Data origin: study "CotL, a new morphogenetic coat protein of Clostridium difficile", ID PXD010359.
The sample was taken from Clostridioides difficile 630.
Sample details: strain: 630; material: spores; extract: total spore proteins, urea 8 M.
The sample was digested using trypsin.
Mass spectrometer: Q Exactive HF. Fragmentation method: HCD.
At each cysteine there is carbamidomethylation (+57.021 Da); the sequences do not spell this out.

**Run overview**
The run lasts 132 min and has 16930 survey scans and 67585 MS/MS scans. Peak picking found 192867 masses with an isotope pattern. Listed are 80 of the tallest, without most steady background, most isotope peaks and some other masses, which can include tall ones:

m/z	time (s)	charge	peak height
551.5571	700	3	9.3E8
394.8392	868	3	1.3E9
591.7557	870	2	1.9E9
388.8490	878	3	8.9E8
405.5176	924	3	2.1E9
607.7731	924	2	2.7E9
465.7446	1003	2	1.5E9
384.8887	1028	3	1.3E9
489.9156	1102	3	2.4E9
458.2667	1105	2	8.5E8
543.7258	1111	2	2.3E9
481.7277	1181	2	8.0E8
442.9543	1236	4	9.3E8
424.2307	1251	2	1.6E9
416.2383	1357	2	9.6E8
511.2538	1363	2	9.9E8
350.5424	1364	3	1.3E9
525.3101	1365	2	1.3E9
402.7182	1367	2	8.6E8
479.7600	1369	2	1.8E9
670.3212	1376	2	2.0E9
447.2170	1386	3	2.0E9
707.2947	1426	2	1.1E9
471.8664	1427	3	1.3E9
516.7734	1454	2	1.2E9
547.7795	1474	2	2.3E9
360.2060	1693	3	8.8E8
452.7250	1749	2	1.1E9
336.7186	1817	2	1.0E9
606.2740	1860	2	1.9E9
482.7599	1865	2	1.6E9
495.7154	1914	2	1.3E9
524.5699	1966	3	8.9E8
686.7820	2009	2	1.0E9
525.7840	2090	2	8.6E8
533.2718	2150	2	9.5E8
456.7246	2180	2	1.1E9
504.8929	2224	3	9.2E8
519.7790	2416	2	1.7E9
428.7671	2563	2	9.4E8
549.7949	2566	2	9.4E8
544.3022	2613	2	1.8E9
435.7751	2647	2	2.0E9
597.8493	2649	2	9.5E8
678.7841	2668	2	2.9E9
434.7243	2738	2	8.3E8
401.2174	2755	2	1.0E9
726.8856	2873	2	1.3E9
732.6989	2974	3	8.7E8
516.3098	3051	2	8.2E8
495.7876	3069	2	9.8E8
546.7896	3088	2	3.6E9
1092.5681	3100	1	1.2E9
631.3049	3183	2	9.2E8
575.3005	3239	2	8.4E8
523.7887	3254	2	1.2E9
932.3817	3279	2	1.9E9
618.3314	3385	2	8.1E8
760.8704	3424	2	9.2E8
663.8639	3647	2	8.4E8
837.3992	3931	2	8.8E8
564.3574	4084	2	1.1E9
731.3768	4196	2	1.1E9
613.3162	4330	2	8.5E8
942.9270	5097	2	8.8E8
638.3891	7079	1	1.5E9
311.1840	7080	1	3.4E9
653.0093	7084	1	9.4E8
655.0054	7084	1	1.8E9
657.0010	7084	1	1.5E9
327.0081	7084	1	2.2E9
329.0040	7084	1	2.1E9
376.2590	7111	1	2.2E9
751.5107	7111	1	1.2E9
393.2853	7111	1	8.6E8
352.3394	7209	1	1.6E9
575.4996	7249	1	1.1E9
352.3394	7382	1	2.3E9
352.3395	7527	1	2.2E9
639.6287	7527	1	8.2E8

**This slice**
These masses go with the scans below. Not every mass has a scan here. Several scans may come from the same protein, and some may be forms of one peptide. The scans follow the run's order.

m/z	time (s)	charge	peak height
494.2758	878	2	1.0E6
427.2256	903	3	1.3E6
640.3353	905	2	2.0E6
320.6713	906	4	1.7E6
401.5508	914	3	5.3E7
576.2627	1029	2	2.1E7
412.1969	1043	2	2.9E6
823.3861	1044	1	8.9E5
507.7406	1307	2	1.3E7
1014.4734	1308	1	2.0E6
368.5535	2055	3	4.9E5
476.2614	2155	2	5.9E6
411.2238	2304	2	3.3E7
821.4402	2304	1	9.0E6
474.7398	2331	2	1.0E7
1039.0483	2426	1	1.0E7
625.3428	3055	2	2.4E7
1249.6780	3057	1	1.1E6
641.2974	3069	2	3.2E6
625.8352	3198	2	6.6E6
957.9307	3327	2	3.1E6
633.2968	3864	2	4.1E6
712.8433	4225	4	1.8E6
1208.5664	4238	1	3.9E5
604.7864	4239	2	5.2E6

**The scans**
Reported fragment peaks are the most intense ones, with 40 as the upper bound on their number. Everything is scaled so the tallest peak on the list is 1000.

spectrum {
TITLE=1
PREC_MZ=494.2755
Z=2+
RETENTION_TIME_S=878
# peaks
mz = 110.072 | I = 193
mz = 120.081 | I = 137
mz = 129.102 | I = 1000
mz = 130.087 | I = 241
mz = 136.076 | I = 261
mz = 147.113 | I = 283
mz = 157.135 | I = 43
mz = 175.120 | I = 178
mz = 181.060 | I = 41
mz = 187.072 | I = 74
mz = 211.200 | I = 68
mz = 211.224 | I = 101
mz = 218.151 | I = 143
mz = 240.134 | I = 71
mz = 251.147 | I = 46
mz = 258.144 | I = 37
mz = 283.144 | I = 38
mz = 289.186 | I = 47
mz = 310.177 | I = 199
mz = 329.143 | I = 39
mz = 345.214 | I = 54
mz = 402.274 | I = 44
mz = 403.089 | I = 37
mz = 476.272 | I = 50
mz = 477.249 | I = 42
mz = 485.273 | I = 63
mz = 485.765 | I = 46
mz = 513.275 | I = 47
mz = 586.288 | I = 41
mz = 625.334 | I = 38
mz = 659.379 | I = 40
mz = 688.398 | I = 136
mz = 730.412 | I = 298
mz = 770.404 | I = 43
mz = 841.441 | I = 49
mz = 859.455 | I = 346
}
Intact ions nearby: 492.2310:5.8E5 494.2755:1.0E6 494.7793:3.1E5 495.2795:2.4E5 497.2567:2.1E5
Annotated peaks: y1 +K = 147.11, y2 +A = 218.15, y3 +A = 289.19, y4 +L = 402.27, y6 +EQ = 659.38, y7 +A = 730.41, y8 +E = 859.46, b2 +KE = 258.14, b5 +AEQ = 586.29, b7 +LA = 770.40, b8 +A = 841.44, y1-H2O = 129.10, y1-NH3 = 130.09, b2-H2O = 240.13, p-H2O²⁺ = 485.27, p-NH3²⁺ = 485.77
Likeliest peptide: KEAEQLAAK - very strong
Source protein: Ribonuclease 3 (rnc, Q18BA7)

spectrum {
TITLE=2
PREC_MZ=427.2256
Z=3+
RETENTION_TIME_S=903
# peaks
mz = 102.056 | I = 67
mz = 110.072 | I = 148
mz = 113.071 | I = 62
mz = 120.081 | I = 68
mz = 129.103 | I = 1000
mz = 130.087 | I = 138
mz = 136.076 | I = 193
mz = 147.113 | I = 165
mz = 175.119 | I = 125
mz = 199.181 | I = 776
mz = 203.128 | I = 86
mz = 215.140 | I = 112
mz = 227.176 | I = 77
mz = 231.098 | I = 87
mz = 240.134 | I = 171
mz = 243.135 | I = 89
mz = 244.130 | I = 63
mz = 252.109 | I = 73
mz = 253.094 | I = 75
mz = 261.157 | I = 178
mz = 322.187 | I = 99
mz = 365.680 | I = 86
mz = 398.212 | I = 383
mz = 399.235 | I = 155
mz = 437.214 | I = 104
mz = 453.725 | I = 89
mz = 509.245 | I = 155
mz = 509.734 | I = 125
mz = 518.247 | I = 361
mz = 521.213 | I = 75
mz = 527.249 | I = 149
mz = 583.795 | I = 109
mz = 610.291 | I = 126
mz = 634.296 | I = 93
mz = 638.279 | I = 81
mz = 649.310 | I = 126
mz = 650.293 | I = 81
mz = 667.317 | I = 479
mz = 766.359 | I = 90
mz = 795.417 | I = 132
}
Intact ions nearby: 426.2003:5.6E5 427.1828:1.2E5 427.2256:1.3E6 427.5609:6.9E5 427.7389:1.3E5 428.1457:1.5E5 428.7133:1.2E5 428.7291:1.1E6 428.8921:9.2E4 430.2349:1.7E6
Annotated peaks: y1 +K = 147.11, y2 +N = 261.16, y3 +H = 398.21, y5 +PD = 610.29, y6 +G = 667.32, y7 +K = 795.42, y9²⁺ +EE = 527.25, y10²⁺ +I = 583.80, b2 +LI = 227.18, y1-H2O = 129.10, y1-NH3 = 130.09, y2-NH3 = 244.13, y6-H2O = 649.31, y6-NH3 = 650.29, y8-H2O²⁺ = 453.73, y9-H2O²⁺ = 518.25, a2 = 199.18, int(IE-CO) = 215.14, int(IE) = 243.14, int(HN) = 252.11, int(DH) = 253.09, imm(E) = 102.06, imm(H) = 110.07
Likeliest peptide: LIEEKGPDHNK - very strong
Source protein: Ribonuclease 3 (rnc, Q18BA7)

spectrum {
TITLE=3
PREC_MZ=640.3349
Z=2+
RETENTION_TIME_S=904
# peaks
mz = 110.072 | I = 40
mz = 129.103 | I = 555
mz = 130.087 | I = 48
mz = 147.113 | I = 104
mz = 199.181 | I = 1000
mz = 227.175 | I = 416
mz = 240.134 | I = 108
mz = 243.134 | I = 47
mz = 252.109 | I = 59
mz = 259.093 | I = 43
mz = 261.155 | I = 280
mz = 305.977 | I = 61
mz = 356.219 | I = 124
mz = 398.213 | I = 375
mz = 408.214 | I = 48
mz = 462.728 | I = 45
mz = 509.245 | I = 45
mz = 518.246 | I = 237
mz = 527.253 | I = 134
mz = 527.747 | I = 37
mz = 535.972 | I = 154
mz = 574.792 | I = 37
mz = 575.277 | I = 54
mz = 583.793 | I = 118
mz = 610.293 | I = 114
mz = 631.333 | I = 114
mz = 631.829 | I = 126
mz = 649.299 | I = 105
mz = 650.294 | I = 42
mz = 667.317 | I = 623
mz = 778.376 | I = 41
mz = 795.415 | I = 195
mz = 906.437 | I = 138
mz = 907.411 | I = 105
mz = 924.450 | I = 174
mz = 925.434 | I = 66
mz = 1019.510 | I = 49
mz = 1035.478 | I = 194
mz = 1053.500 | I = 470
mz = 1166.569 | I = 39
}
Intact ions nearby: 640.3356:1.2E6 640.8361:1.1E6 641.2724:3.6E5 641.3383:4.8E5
Same neutral mass as scan 2, at another charge and at about the same time. Shared peaks include scan 2's y1, y2, y3, y5, y6, y7, y9²⁺ and y10²⁺.
Annotated peaks: y1 +K = 147.11, y2 +N = 261.16, y3 +H = 398.21, y5 +PD = 610.29, y6 +G = 667.32, y7 +K = 795.42, y8 +E = 924.45, y8²⁺ = 462.73, y9 +E = 1053.50, y9²⁺ = 527.25, y10 +I = 1166.57, y10²⁺ = 583.79, b2 +LI = 227.18, b3 +E = 356.22, b9 = 1019.51, y1-H2O = 129.10, y1-NH3 = 130.09, y6-H2O = 649.30, y6-NH3 = 650.29, y7-NH3 = 778.38, y8-H2O = 906.44, y8-NH3 = 907.41, y9-H2O = 1035.48, y9-H2O²⁺ = 518.25, y10-H2O²⁺ = 574.79, y10-NH3²⁺ = 575.28, a2 = 199.18, p-H2O²⁺ = 631.33, p-NH3²⁺ = 631.83, int(IE) = 243.13, int(HN) = 252.11, int(EE) = 259.09, imm(H) = 110.07
Likeliest peptide: LIEEKGPDHNK - very strong
Source protein: Ribonuclease 3 (rnc, Q18BA7)

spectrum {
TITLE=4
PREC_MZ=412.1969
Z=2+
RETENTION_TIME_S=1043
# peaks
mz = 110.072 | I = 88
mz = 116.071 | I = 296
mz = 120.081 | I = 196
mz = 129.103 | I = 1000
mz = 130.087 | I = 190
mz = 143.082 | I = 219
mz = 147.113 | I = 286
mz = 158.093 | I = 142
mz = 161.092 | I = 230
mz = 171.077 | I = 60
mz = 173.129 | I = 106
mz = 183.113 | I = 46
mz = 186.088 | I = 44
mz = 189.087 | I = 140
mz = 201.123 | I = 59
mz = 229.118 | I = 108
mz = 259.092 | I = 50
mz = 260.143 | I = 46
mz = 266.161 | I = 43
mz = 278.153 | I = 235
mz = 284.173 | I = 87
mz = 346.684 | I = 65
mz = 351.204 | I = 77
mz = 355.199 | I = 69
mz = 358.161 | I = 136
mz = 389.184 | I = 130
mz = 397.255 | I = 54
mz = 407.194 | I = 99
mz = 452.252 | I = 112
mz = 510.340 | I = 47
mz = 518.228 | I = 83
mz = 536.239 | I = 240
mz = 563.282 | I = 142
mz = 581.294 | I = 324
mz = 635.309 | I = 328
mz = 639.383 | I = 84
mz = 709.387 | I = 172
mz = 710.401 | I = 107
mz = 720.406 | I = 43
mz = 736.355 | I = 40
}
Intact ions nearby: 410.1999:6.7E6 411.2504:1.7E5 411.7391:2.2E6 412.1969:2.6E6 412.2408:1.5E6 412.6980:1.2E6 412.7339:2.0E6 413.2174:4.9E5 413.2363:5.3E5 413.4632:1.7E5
Annotated peaks: y1 +K = 147.11, y2 +M = 278.15, y3 +E = 407.19, y4 +E = 536.24, y5 +V = 635.31, y6 +T = 736.36, b2 +ST = 189.09, y1-H2O = 129.10, y1-NH3 = 130.09, y2-H2O = 260.14, y3-H2O = 389.18, y4-H2O = 518.23, b2-H2O = 171.08, a2 = 161.09, int(VEE) = 358.16
Likeliest peptide: STVEEMK - very strong
Source protein: Acetyltransferase (CD630_08360, Q18A31)

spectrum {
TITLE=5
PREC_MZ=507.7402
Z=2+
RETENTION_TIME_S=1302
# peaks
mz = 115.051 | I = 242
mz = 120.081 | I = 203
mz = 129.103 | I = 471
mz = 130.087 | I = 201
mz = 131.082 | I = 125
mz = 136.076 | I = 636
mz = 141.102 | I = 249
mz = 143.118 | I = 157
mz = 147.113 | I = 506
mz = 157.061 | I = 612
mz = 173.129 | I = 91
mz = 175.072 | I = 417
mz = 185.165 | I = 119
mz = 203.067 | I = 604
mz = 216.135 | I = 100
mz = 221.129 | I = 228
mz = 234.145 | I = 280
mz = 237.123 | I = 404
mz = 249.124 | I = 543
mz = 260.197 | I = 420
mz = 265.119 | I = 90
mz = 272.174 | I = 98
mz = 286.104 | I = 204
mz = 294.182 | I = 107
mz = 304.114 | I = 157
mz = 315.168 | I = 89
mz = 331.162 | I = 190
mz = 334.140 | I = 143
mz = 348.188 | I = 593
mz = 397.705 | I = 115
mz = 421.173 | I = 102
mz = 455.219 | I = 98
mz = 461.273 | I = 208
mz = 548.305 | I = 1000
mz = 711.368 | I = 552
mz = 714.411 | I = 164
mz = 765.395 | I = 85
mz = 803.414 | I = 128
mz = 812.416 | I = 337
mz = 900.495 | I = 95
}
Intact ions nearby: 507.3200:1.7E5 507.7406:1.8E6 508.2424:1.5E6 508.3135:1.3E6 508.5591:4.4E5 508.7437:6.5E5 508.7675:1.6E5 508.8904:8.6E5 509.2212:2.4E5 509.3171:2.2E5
Annotated peaks: y1 +K = 147.11, y2 +S = 234.15, y3 +N = 348.19, y4 +I = 461.27, y5 +S = 548.31, y6 +Y = 711.37, y7 +T = 812.42, b2 +SD = 203.07, b3 +T = 304.11, y1-H2O = 129.10, y1-NH3 = 130.09, y2-H2O = 216.14, y3-NH3 = 331.16, y7-H2O²⁺ = 397.71, y8-H2O²⁺ = 455.22, b3-H2O = 286.10, a2 = 175.07, int(TY-CO) = 237.12, int(TY) = 265.12, int(SIN) = 315.17, imm(Y) = 136.08
Likeliest peptide: SDTYSINSK - very strong
Source protein: Acetyltransferase (CD630_08360, Q18A31)

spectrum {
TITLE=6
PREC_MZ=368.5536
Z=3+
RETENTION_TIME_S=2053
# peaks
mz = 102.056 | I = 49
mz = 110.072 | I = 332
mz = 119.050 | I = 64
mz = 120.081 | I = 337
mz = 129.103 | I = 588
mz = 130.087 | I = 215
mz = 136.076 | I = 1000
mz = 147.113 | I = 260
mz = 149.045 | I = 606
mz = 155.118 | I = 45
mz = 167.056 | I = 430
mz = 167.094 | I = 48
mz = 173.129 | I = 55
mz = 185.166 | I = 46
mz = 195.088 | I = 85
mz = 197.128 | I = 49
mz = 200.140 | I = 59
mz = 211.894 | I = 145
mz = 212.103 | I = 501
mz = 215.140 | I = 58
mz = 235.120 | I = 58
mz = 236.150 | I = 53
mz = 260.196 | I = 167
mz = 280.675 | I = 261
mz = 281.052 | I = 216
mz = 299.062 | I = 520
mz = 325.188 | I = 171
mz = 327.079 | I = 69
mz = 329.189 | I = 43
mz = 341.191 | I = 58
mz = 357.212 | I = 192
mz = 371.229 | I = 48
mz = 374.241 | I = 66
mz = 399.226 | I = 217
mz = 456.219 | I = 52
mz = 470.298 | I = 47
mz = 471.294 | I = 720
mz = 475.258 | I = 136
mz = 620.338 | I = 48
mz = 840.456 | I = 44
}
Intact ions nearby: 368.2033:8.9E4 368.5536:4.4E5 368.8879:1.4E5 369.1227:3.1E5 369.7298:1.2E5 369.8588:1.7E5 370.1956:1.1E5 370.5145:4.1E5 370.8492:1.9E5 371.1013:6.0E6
Annotated peaks: y1 +K = 147.11, y2 +I = 260.20, y3 +N = 374.24, y4 +P = 471.29, y4²⁺ = 236.15, b3 +VKE = 357.21, b4 +I = 470.30, y1-H2O = 129.10, y1-NH3 = 130.09, int(PNI) = 325.19, int(KEI) = 371.23, imm(E) = 102.06, imm(Y) = 136.08
Likeliest peptide: VKEIYPNIK - strong
Source protein: tRNA-binding protein (CD630_33540, Q180J7)

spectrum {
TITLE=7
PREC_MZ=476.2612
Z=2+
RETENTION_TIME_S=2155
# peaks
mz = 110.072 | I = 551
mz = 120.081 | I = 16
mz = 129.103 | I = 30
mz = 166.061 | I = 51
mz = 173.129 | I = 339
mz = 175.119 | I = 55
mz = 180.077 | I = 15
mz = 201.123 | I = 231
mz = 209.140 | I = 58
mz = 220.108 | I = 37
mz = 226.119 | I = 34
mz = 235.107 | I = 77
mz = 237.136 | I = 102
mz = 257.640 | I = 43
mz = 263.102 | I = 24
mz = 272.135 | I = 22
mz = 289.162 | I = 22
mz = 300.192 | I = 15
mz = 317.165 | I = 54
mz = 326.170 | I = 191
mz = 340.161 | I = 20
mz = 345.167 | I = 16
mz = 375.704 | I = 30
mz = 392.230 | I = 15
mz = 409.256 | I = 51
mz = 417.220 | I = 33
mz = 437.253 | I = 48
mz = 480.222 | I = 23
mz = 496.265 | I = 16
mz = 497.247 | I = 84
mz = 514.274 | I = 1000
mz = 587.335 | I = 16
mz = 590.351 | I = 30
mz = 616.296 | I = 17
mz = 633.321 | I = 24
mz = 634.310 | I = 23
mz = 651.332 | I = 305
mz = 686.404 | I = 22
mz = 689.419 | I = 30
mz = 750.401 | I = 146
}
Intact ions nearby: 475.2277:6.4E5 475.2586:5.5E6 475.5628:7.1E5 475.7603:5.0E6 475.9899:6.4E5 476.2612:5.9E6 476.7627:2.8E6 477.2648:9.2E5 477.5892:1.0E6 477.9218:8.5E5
Annotated peaks: y5 = 590.35, y6 +V = 689.42, b2 +DF = 263.10, y1-H2O = 129.10, a2 = 235.11, imm(F) = 120.08
Likeliest peptide: DFVSDIKK - very weak
Source protein: Acetyltransferase (CD630_08360, Q18A31), if the peptide is right

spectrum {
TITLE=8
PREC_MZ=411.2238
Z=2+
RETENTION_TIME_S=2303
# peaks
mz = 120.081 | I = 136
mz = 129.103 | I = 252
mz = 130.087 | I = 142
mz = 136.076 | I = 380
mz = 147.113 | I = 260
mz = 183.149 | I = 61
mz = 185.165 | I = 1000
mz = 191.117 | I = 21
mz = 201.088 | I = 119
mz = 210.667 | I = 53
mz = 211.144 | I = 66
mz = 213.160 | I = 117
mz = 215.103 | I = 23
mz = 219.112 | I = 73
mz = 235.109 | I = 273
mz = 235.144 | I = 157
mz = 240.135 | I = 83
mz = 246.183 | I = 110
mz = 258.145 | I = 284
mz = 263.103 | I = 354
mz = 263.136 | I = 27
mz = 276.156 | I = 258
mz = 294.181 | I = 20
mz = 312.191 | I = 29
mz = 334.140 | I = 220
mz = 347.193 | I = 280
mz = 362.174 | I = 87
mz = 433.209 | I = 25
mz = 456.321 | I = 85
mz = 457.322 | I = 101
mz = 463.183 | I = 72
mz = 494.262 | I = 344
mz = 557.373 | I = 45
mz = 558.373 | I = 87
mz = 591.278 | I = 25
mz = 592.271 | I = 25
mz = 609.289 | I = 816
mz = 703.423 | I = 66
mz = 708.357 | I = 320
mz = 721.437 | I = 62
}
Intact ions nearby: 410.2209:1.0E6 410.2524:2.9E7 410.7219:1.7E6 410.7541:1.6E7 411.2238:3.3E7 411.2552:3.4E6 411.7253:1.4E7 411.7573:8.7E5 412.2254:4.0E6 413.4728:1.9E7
Annotated peaks: y1 +K = 147.11, y2 +E = 276.16, y3 +A = 347.19, y4 +F = 494.26, y5 +D = 609.29, y6 +V = 708.36, b2 +LV = 213.16, y1-H2O = 129.10, y1-NH3 = 130.09, y2-H2O = 258.15, y5-H2O = 591.28, a2 = 185.17, int(FA-CO) = 191.12, int(AE) = 201.09, int(VD) = 215.10, int(FA) = 219.11, int(DF-CO) = 235.11, int(DF) = 263.10, int(DFA) = 334.14, int(VDF) = 362.17, int(VDFA) = 433.21, int(DFAE) = 463.18, imm(F) = 120.08
Likeliest peptide: LVDFAEK - very strong
Source protein: Acetyltransferase (CD630_08360, Q18A31)

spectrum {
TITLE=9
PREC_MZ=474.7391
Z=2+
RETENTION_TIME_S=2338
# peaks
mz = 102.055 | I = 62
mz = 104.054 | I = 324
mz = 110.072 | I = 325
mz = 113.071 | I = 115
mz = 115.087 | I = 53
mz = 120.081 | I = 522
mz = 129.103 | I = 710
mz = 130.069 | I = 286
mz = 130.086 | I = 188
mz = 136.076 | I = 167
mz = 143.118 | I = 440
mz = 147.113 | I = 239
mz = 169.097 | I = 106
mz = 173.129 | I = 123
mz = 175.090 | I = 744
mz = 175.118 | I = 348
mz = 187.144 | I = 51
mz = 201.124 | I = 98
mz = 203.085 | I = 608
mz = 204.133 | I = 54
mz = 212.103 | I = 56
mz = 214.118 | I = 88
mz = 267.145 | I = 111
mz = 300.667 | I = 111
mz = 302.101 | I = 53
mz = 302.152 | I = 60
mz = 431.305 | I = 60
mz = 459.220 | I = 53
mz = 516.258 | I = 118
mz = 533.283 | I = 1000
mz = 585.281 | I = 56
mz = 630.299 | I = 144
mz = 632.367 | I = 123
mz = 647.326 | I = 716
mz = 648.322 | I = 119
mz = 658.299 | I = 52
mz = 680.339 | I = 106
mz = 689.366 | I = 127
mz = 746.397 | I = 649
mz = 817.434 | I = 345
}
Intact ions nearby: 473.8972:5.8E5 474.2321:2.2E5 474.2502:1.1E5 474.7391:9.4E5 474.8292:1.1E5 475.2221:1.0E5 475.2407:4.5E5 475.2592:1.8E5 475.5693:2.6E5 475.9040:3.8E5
Annotated peaks: y1 +R = 175.12, y4 +PNF = 533.28, y4²⁺ = 267.15, y5 +N = 647.33, y6 +V = 746.40, y7 +A = 817.43, b2 +MA = 203.09, b3 +V = 302.15, y4-NH3 = 516.26, y5-NH3 = 630.30, a2 = 175.09, int(NP) = 212.10, int(VN) = 214.12, imm(M) = 104.05, imm(F) = 120.08
Likeliest peptide: MAVNPNFR - very strong
Source protein: Acetyltransferase (CD630_08360, Q18A31)

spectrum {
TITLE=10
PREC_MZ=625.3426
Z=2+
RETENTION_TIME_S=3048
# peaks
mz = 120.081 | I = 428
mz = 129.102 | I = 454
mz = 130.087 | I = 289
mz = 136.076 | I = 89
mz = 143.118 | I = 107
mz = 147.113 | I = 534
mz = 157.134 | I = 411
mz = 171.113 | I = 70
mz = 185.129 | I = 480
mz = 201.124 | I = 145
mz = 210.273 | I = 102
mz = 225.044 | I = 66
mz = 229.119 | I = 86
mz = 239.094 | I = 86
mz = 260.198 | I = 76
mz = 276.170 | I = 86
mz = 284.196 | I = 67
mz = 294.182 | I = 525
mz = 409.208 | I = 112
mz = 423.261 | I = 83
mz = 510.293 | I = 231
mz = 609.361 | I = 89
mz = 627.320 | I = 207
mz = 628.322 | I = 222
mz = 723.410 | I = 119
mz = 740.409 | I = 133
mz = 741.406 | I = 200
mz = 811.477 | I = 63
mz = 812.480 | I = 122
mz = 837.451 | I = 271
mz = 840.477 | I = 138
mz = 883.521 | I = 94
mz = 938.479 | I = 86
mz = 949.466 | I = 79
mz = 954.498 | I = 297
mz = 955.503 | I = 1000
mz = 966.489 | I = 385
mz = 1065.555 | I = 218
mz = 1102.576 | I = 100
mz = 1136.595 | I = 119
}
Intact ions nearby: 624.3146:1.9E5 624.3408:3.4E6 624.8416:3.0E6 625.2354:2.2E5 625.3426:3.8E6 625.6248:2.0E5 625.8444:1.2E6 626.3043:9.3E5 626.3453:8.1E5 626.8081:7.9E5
Annotated peaks: y1 +K = 147.11, y2 +L = 260.20, y3 +Y = 423.26, y4 +S = 510.29, y5 +V = 609.36, y6 +N = 723.41, y7 +N = 837.45, y8 +E = 966.49, y9 +V = 1065.56, y10 +A = 1136.60, b2 +LA = 185.13, b3 +V = 284.20, y1-H2O = 129.10, y1-NH3 = 130.09, y8-NH3 = 949.47, a2 = 157.13, int(AV-CO) = 143.12, int(AV) = 171.11, int(VE-CO) = 201.12, int(VE) = 229.12, imm(Y) = 136.08
Likeliest peptide: LAVENNVSYLK - very strong
Source protein: Acetyltransferase (CD630_08360, Q18A31)

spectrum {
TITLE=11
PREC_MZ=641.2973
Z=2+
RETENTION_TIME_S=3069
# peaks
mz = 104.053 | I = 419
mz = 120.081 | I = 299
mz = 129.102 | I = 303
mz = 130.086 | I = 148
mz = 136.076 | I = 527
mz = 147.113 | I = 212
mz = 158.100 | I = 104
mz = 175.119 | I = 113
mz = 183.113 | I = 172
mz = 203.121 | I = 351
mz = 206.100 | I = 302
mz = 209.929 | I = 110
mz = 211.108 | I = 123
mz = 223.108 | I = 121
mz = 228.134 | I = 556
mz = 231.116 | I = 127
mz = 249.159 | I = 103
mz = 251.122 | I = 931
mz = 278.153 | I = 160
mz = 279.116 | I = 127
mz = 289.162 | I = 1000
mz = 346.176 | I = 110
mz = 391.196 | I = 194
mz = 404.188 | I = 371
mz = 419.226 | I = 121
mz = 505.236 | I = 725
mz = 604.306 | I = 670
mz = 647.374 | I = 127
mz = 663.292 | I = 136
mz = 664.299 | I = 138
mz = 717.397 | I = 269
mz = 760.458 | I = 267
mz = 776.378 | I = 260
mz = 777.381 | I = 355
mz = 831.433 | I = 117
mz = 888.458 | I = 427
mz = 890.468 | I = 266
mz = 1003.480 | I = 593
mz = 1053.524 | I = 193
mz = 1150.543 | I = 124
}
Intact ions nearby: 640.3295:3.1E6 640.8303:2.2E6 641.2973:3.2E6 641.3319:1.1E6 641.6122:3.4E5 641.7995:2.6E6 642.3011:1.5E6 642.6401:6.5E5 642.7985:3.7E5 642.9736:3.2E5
Annotated peaks: y1 +K = 147.11, y2 +M = 278.15, y1-H2O = 129.10, y1-NH3 = 130.09, imm(M) = 104.05
Likeliest peptide: ANM(ox)NDLESIMK - weak
Source protein: Acetyltransferase (CD630_08360, Q18A31), if the peptide is right
Likely also present: LNYLLEDSNAK, 2+, precursor 640.33. Ions: b2 = 228.13, b3 = 391.20, y4 = 419.23, y6 = 663.29, y7 = 776.38

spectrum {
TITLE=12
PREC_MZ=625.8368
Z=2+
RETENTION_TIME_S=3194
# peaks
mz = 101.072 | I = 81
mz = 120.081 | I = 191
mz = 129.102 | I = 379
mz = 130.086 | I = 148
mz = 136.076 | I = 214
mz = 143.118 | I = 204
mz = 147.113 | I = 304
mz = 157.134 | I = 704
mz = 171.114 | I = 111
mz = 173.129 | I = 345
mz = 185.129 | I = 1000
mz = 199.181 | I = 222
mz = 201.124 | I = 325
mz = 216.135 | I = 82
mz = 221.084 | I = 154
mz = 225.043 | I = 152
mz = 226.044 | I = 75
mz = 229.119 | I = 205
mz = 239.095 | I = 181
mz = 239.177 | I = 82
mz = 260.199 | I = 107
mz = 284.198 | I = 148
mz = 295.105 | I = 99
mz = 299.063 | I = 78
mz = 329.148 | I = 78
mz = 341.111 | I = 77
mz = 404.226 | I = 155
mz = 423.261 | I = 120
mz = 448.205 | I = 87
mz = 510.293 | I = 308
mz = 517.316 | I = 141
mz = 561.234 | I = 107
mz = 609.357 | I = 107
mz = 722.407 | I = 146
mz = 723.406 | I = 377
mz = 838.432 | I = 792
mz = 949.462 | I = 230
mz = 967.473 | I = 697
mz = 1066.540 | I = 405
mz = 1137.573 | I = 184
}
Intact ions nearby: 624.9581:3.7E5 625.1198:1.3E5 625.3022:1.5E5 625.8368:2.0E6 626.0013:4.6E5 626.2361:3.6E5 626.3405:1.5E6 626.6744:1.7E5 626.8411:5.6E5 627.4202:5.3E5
Against scan 10, the neutral mass is about 0.99 Da heavier. Shared peaks include that scan's b2, b3, y1, y2, y3, y4, y5 and y6. Moved by the same mass: scan 10's y7 to 838.43, y8 to 967.47, y9 to 1066.54, y10 to 1137.57.
Annotated peaks: y1 +K = 147.11, y2 +L = 260.20, y3 +Y = 423.26, y4 +S = 510.29, y5 +V = 609.36, y6 +N = 723.41, y7 +N(deam) = 838.43, y8 +E = 967.47, y9 +V = 1066.54, y10 +A = 1137.57, b2 +LA = 185.13, b3 +V = 284.20, y1-H2O = 129.10, y1-NH3 = 130.09, y8-H2O = 949.46, a2 = 157.13, int(AV-CO) = 143.12, int(AV) = 171.11, int(VE-CO) = 201.12, int(VE) = 229.12, int(N(deam)NV) = 329.15, imm(Y) = 136.08
Likeliest peptide: LAVEN(deam)NVSYLK - strong; or LAVENN(deam)VSYLK - very weak
Source protein: Acetyltransferase (CD630_08360, Q18A31)

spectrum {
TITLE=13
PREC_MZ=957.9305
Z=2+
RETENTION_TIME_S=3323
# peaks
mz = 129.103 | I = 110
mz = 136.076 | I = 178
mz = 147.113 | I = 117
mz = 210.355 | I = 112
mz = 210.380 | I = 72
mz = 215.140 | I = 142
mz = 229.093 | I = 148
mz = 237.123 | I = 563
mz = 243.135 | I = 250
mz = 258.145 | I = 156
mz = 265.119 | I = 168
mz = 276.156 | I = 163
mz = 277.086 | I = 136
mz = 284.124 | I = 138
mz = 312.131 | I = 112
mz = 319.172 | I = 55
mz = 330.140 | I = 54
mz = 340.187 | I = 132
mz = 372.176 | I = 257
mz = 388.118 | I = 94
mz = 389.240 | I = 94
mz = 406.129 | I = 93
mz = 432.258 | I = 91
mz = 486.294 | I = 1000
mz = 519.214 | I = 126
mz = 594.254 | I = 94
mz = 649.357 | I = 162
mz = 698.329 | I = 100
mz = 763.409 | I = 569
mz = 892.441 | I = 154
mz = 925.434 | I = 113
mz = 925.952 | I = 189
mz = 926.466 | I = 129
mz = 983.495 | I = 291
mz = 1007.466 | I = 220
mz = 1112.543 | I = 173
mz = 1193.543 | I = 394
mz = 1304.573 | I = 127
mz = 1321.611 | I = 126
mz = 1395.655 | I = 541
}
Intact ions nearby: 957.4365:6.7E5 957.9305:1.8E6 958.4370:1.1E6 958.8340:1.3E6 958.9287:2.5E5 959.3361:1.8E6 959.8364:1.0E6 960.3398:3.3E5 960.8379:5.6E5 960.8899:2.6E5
Annotated peaks: y1 +K = 147.11, y2 +E = 276.16, y3 +L = 389.24, y4 +P = 486.29, y5 +Y = 649.36, y6 +N = 763.41, y7 +E = 892.44, y8 +D = 1007.47, y9 +W = 1193.54, y10 +Q = 1321.61, b2 +TY = 265.12, b5 +NNT = 594.25, y1-H2O = 129.10, y2-H2O = 258.15, y10-NH3 = 1304.57, a2 = 237.12, int(LE-CO) = 215.14, int(NN) = 229.09, int(LE) = 243.14, int(NNT-H2O) = 312.13, int(NNT) = 330.14, int(PLE) = 340.19, imm(Y) = 136.08
Likeliest peptide: TYNNTQWDENYPLEK - very strong
Source protein: Acetyltransferase (CD630_08360, Q18A31)

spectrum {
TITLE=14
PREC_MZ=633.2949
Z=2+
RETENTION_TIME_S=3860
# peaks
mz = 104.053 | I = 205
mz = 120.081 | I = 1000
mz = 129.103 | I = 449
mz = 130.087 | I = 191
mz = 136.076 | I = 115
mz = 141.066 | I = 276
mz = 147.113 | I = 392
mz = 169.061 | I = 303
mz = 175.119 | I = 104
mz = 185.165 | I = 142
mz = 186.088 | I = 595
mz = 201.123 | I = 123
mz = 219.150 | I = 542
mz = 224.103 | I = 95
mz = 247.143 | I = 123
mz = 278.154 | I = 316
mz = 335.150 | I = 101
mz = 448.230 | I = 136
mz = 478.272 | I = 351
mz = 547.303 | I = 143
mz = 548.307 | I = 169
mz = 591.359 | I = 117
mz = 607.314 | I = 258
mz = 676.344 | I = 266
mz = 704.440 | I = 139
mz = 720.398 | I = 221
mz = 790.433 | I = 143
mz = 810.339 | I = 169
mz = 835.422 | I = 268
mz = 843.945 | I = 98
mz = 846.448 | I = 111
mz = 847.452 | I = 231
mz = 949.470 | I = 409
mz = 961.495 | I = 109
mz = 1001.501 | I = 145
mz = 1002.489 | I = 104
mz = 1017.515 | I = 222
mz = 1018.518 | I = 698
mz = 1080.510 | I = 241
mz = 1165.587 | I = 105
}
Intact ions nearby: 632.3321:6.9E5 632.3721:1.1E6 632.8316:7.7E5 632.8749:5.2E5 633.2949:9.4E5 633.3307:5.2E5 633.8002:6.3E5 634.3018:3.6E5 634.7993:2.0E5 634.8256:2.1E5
Annotated peaks: y1 +K = 147.11, y2 +M = 278.15, y4 +SI = 478.27, y5 +E = 607.31, y6 +L = 720.40, y7 +D = 835.42, y8 +N = 949.47, y9 +M = 1080.51, b2 +AN = 186.09, y1-H2O = 129.10, y1-NH3 = 130.09, b2-NH3 = 169.06, imm(M) = 104.05
Likeliest peptide: ANMNDLESIMK - very strong
Source protein: Acetyltransferase (CD630_08360, Q18A31)

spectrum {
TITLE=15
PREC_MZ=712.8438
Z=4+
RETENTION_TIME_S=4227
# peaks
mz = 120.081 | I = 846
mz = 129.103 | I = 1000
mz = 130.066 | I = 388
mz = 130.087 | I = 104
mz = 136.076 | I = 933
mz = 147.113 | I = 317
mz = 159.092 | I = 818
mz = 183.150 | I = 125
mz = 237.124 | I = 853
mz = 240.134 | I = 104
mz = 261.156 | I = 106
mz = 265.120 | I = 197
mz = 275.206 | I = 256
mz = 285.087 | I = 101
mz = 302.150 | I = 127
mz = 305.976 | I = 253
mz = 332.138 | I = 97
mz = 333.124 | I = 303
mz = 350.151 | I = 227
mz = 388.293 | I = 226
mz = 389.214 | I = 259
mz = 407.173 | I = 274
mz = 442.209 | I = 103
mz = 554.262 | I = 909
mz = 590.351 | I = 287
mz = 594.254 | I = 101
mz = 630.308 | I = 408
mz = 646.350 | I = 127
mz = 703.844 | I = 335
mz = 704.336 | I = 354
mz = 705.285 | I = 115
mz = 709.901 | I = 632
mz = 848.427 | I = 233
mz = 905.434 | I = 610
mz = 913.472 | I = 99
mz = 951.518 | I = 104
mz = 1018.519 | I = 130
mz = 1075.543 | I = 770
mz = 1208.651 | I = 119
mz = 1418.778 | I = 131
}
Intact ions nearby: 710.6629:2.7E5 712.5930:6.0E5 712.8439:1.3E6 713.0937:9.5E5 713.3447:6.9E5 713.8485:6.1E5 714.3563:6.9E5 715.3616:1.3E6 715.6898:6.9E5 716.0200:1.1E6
Annotated peaks: y1 +K = 147.11, y2 +K = 275.21, y3 +I = 388.29, y5 +SD = 590.35, y8 +DFV = 951.52, y10 +EK = 1208.65, y12 +PL = 1418.78, y12²⁺ = 709.90, b2 +TY = 265.12, b5 +NNT = 594.25, y1-H2O = 129.10, y1-NH3 = 130.09, b6-NH3 = 705.29, a2 = 237.12, imm(F) = 120.08, imm(Y) = 136.08, imm(W) = 159.09
Likeliest peptide: TYNNTQWDENYPLEKDFVSDIKK with an M+1 precursor - strong
Source protein: Acetyltransferase (CD630_08360, Q18A31)

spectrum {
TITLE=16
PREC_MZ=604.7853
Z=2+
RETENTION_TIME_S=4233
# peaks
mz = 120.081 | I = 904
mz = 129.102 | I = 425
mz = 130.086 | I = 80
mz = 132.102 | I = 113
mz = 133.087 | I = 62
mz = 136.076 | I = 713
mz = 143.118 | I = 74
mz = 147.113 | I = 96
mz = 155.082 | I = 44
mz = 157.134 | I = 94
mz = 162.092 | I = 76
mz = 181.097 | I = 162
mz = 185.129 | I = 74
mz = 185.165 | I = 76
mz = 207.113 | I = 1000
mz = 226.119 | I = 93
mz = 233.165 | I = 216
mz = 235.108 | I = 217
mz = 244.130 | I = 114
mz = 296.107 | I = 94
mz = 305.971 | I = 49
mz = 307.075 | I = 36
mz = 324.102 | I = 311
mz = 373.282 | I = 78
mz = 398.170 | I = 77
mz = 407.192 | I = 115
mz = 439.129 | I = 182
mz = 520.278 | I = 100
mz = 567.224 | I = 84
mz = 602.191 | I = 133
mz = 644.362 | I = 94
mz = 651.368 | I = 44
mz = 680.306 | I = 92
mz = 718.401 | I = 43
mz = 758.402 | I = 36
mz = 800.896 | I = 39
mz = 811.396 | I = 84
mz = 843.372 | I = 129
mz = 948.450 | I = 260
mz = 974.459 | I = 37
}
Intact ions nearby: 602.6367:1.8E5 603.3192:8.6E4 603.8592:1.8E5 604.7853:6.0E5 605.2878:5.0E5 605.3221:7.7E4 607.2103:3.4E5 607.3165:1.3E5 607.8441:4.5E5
Annotated peaks: y1 +L = 132.10, y3 +KI = 373.28, y5 +YD = 651.37, y6 +C = 811.40, y7 +Y = 974.46, b2 +SF = 235.11, b3 +Y = 398.17, a2 = 207.11, int(DK) = 244.13, int(YC-CO) = 296.11, int(YC) = 324.10, int(YDK) = 407.19, int(CYD) = 439.13, int(YDKI) = 520.28, int(CYDK) = 567.22, int(YCYD) = 602.19, imm(F) = 120.08, imm(Y) = 136.08
Likeliest peptide: SFYCYDKIL - very strong
Source protein: Acetyltransferase (CD630_08360, Q18A31)

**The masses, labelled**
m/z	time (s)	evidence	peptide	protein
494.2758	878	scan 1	KEAEQLAAK	rnc
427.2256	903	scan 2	LIEEKGPDHNK	rnc
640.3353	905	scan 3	LIEEKGPDHNK	rnc
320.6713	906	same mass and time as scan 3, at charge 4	LIEEKGPDHNK	rnc
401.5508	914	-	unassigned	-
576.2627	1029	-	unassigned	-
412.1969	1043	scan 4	STVEEMK	Acetyltransferase (Q18A31)
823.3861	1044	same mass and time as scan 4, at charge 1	STVEEMK	Acetyltransferase (Q18A31)
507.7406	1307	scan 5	SDTYSINSK	Acetyltransferase (Q18A31)
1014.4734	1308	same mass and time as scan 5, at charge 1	SDTYSINSK	Acetyltransferase (Q18A31)
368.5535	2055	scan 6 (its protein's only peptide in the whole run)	VKEIYPNIK	tRNA-binding protein (Q180J7) (rests on one peptide)
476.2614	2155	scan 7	DFVSDIKK (only a guess)	Acetyltransferase (Q18A31), if the peptide is right
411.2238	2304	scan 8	LVDFAEK	Acetyltransferase (Q18A31)
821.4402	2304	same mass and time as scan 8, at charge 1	LVDFAEK	Acetyltransferase (Q18A31)
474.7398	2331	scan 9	MAVNPNFR	Acetyltransferase (Q18A31)
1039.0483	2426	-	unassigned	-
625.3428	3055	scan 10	LAVENNVSYLK	Acetyltransferase (Q18A31)
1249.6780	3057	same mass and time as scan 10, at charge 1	LAVENNVSYLK	Acetyltransferase (Q18A31)
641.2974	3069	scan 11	ANM(ox)NDLESIMK (uncertain)	Acetyltransferase (Q18A31), if the peptide is right
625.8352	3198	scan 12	LAVEN(deam)NVSYLK (site uncertain)	Acetyltransferase (Q18A31)
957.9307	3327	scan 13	TYNNTQWDENYPLEK	Acetyltransferase (Q18A31)
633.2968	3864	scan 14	ANMNDLESIMK	Acetyltransferase (Q18A31)
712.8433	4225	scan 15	TYNNTQWDENYPLEKDFVSDIKK with an M+1 precursor	Acetyltransferase (Q18A31)
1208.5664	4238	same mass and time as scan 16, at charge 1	SFYCYDKIL	Acetyltransferase (Q18A31)
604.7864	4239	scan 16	SFYCYDKIL	Acetyltransferase (Q18A31)

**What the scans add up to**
- Scans 1, 2 and 3: 2 peptides of Ribonuclease 3 (rnc, Q18BA7). These scans cover residues 186-196 and 218-226 of its 236 residues.
- Scans 4, 5, 8, 9, 10, 12, 13, 14, 15 and 16: 9 peptides of Acetyltransferase (CD630_08360, Q18A31). These scans cover residues 5-15, 19-48, 91-98, 106-132 and 156-164 of its 164 residues. Scans 7 and 11 may belong here too.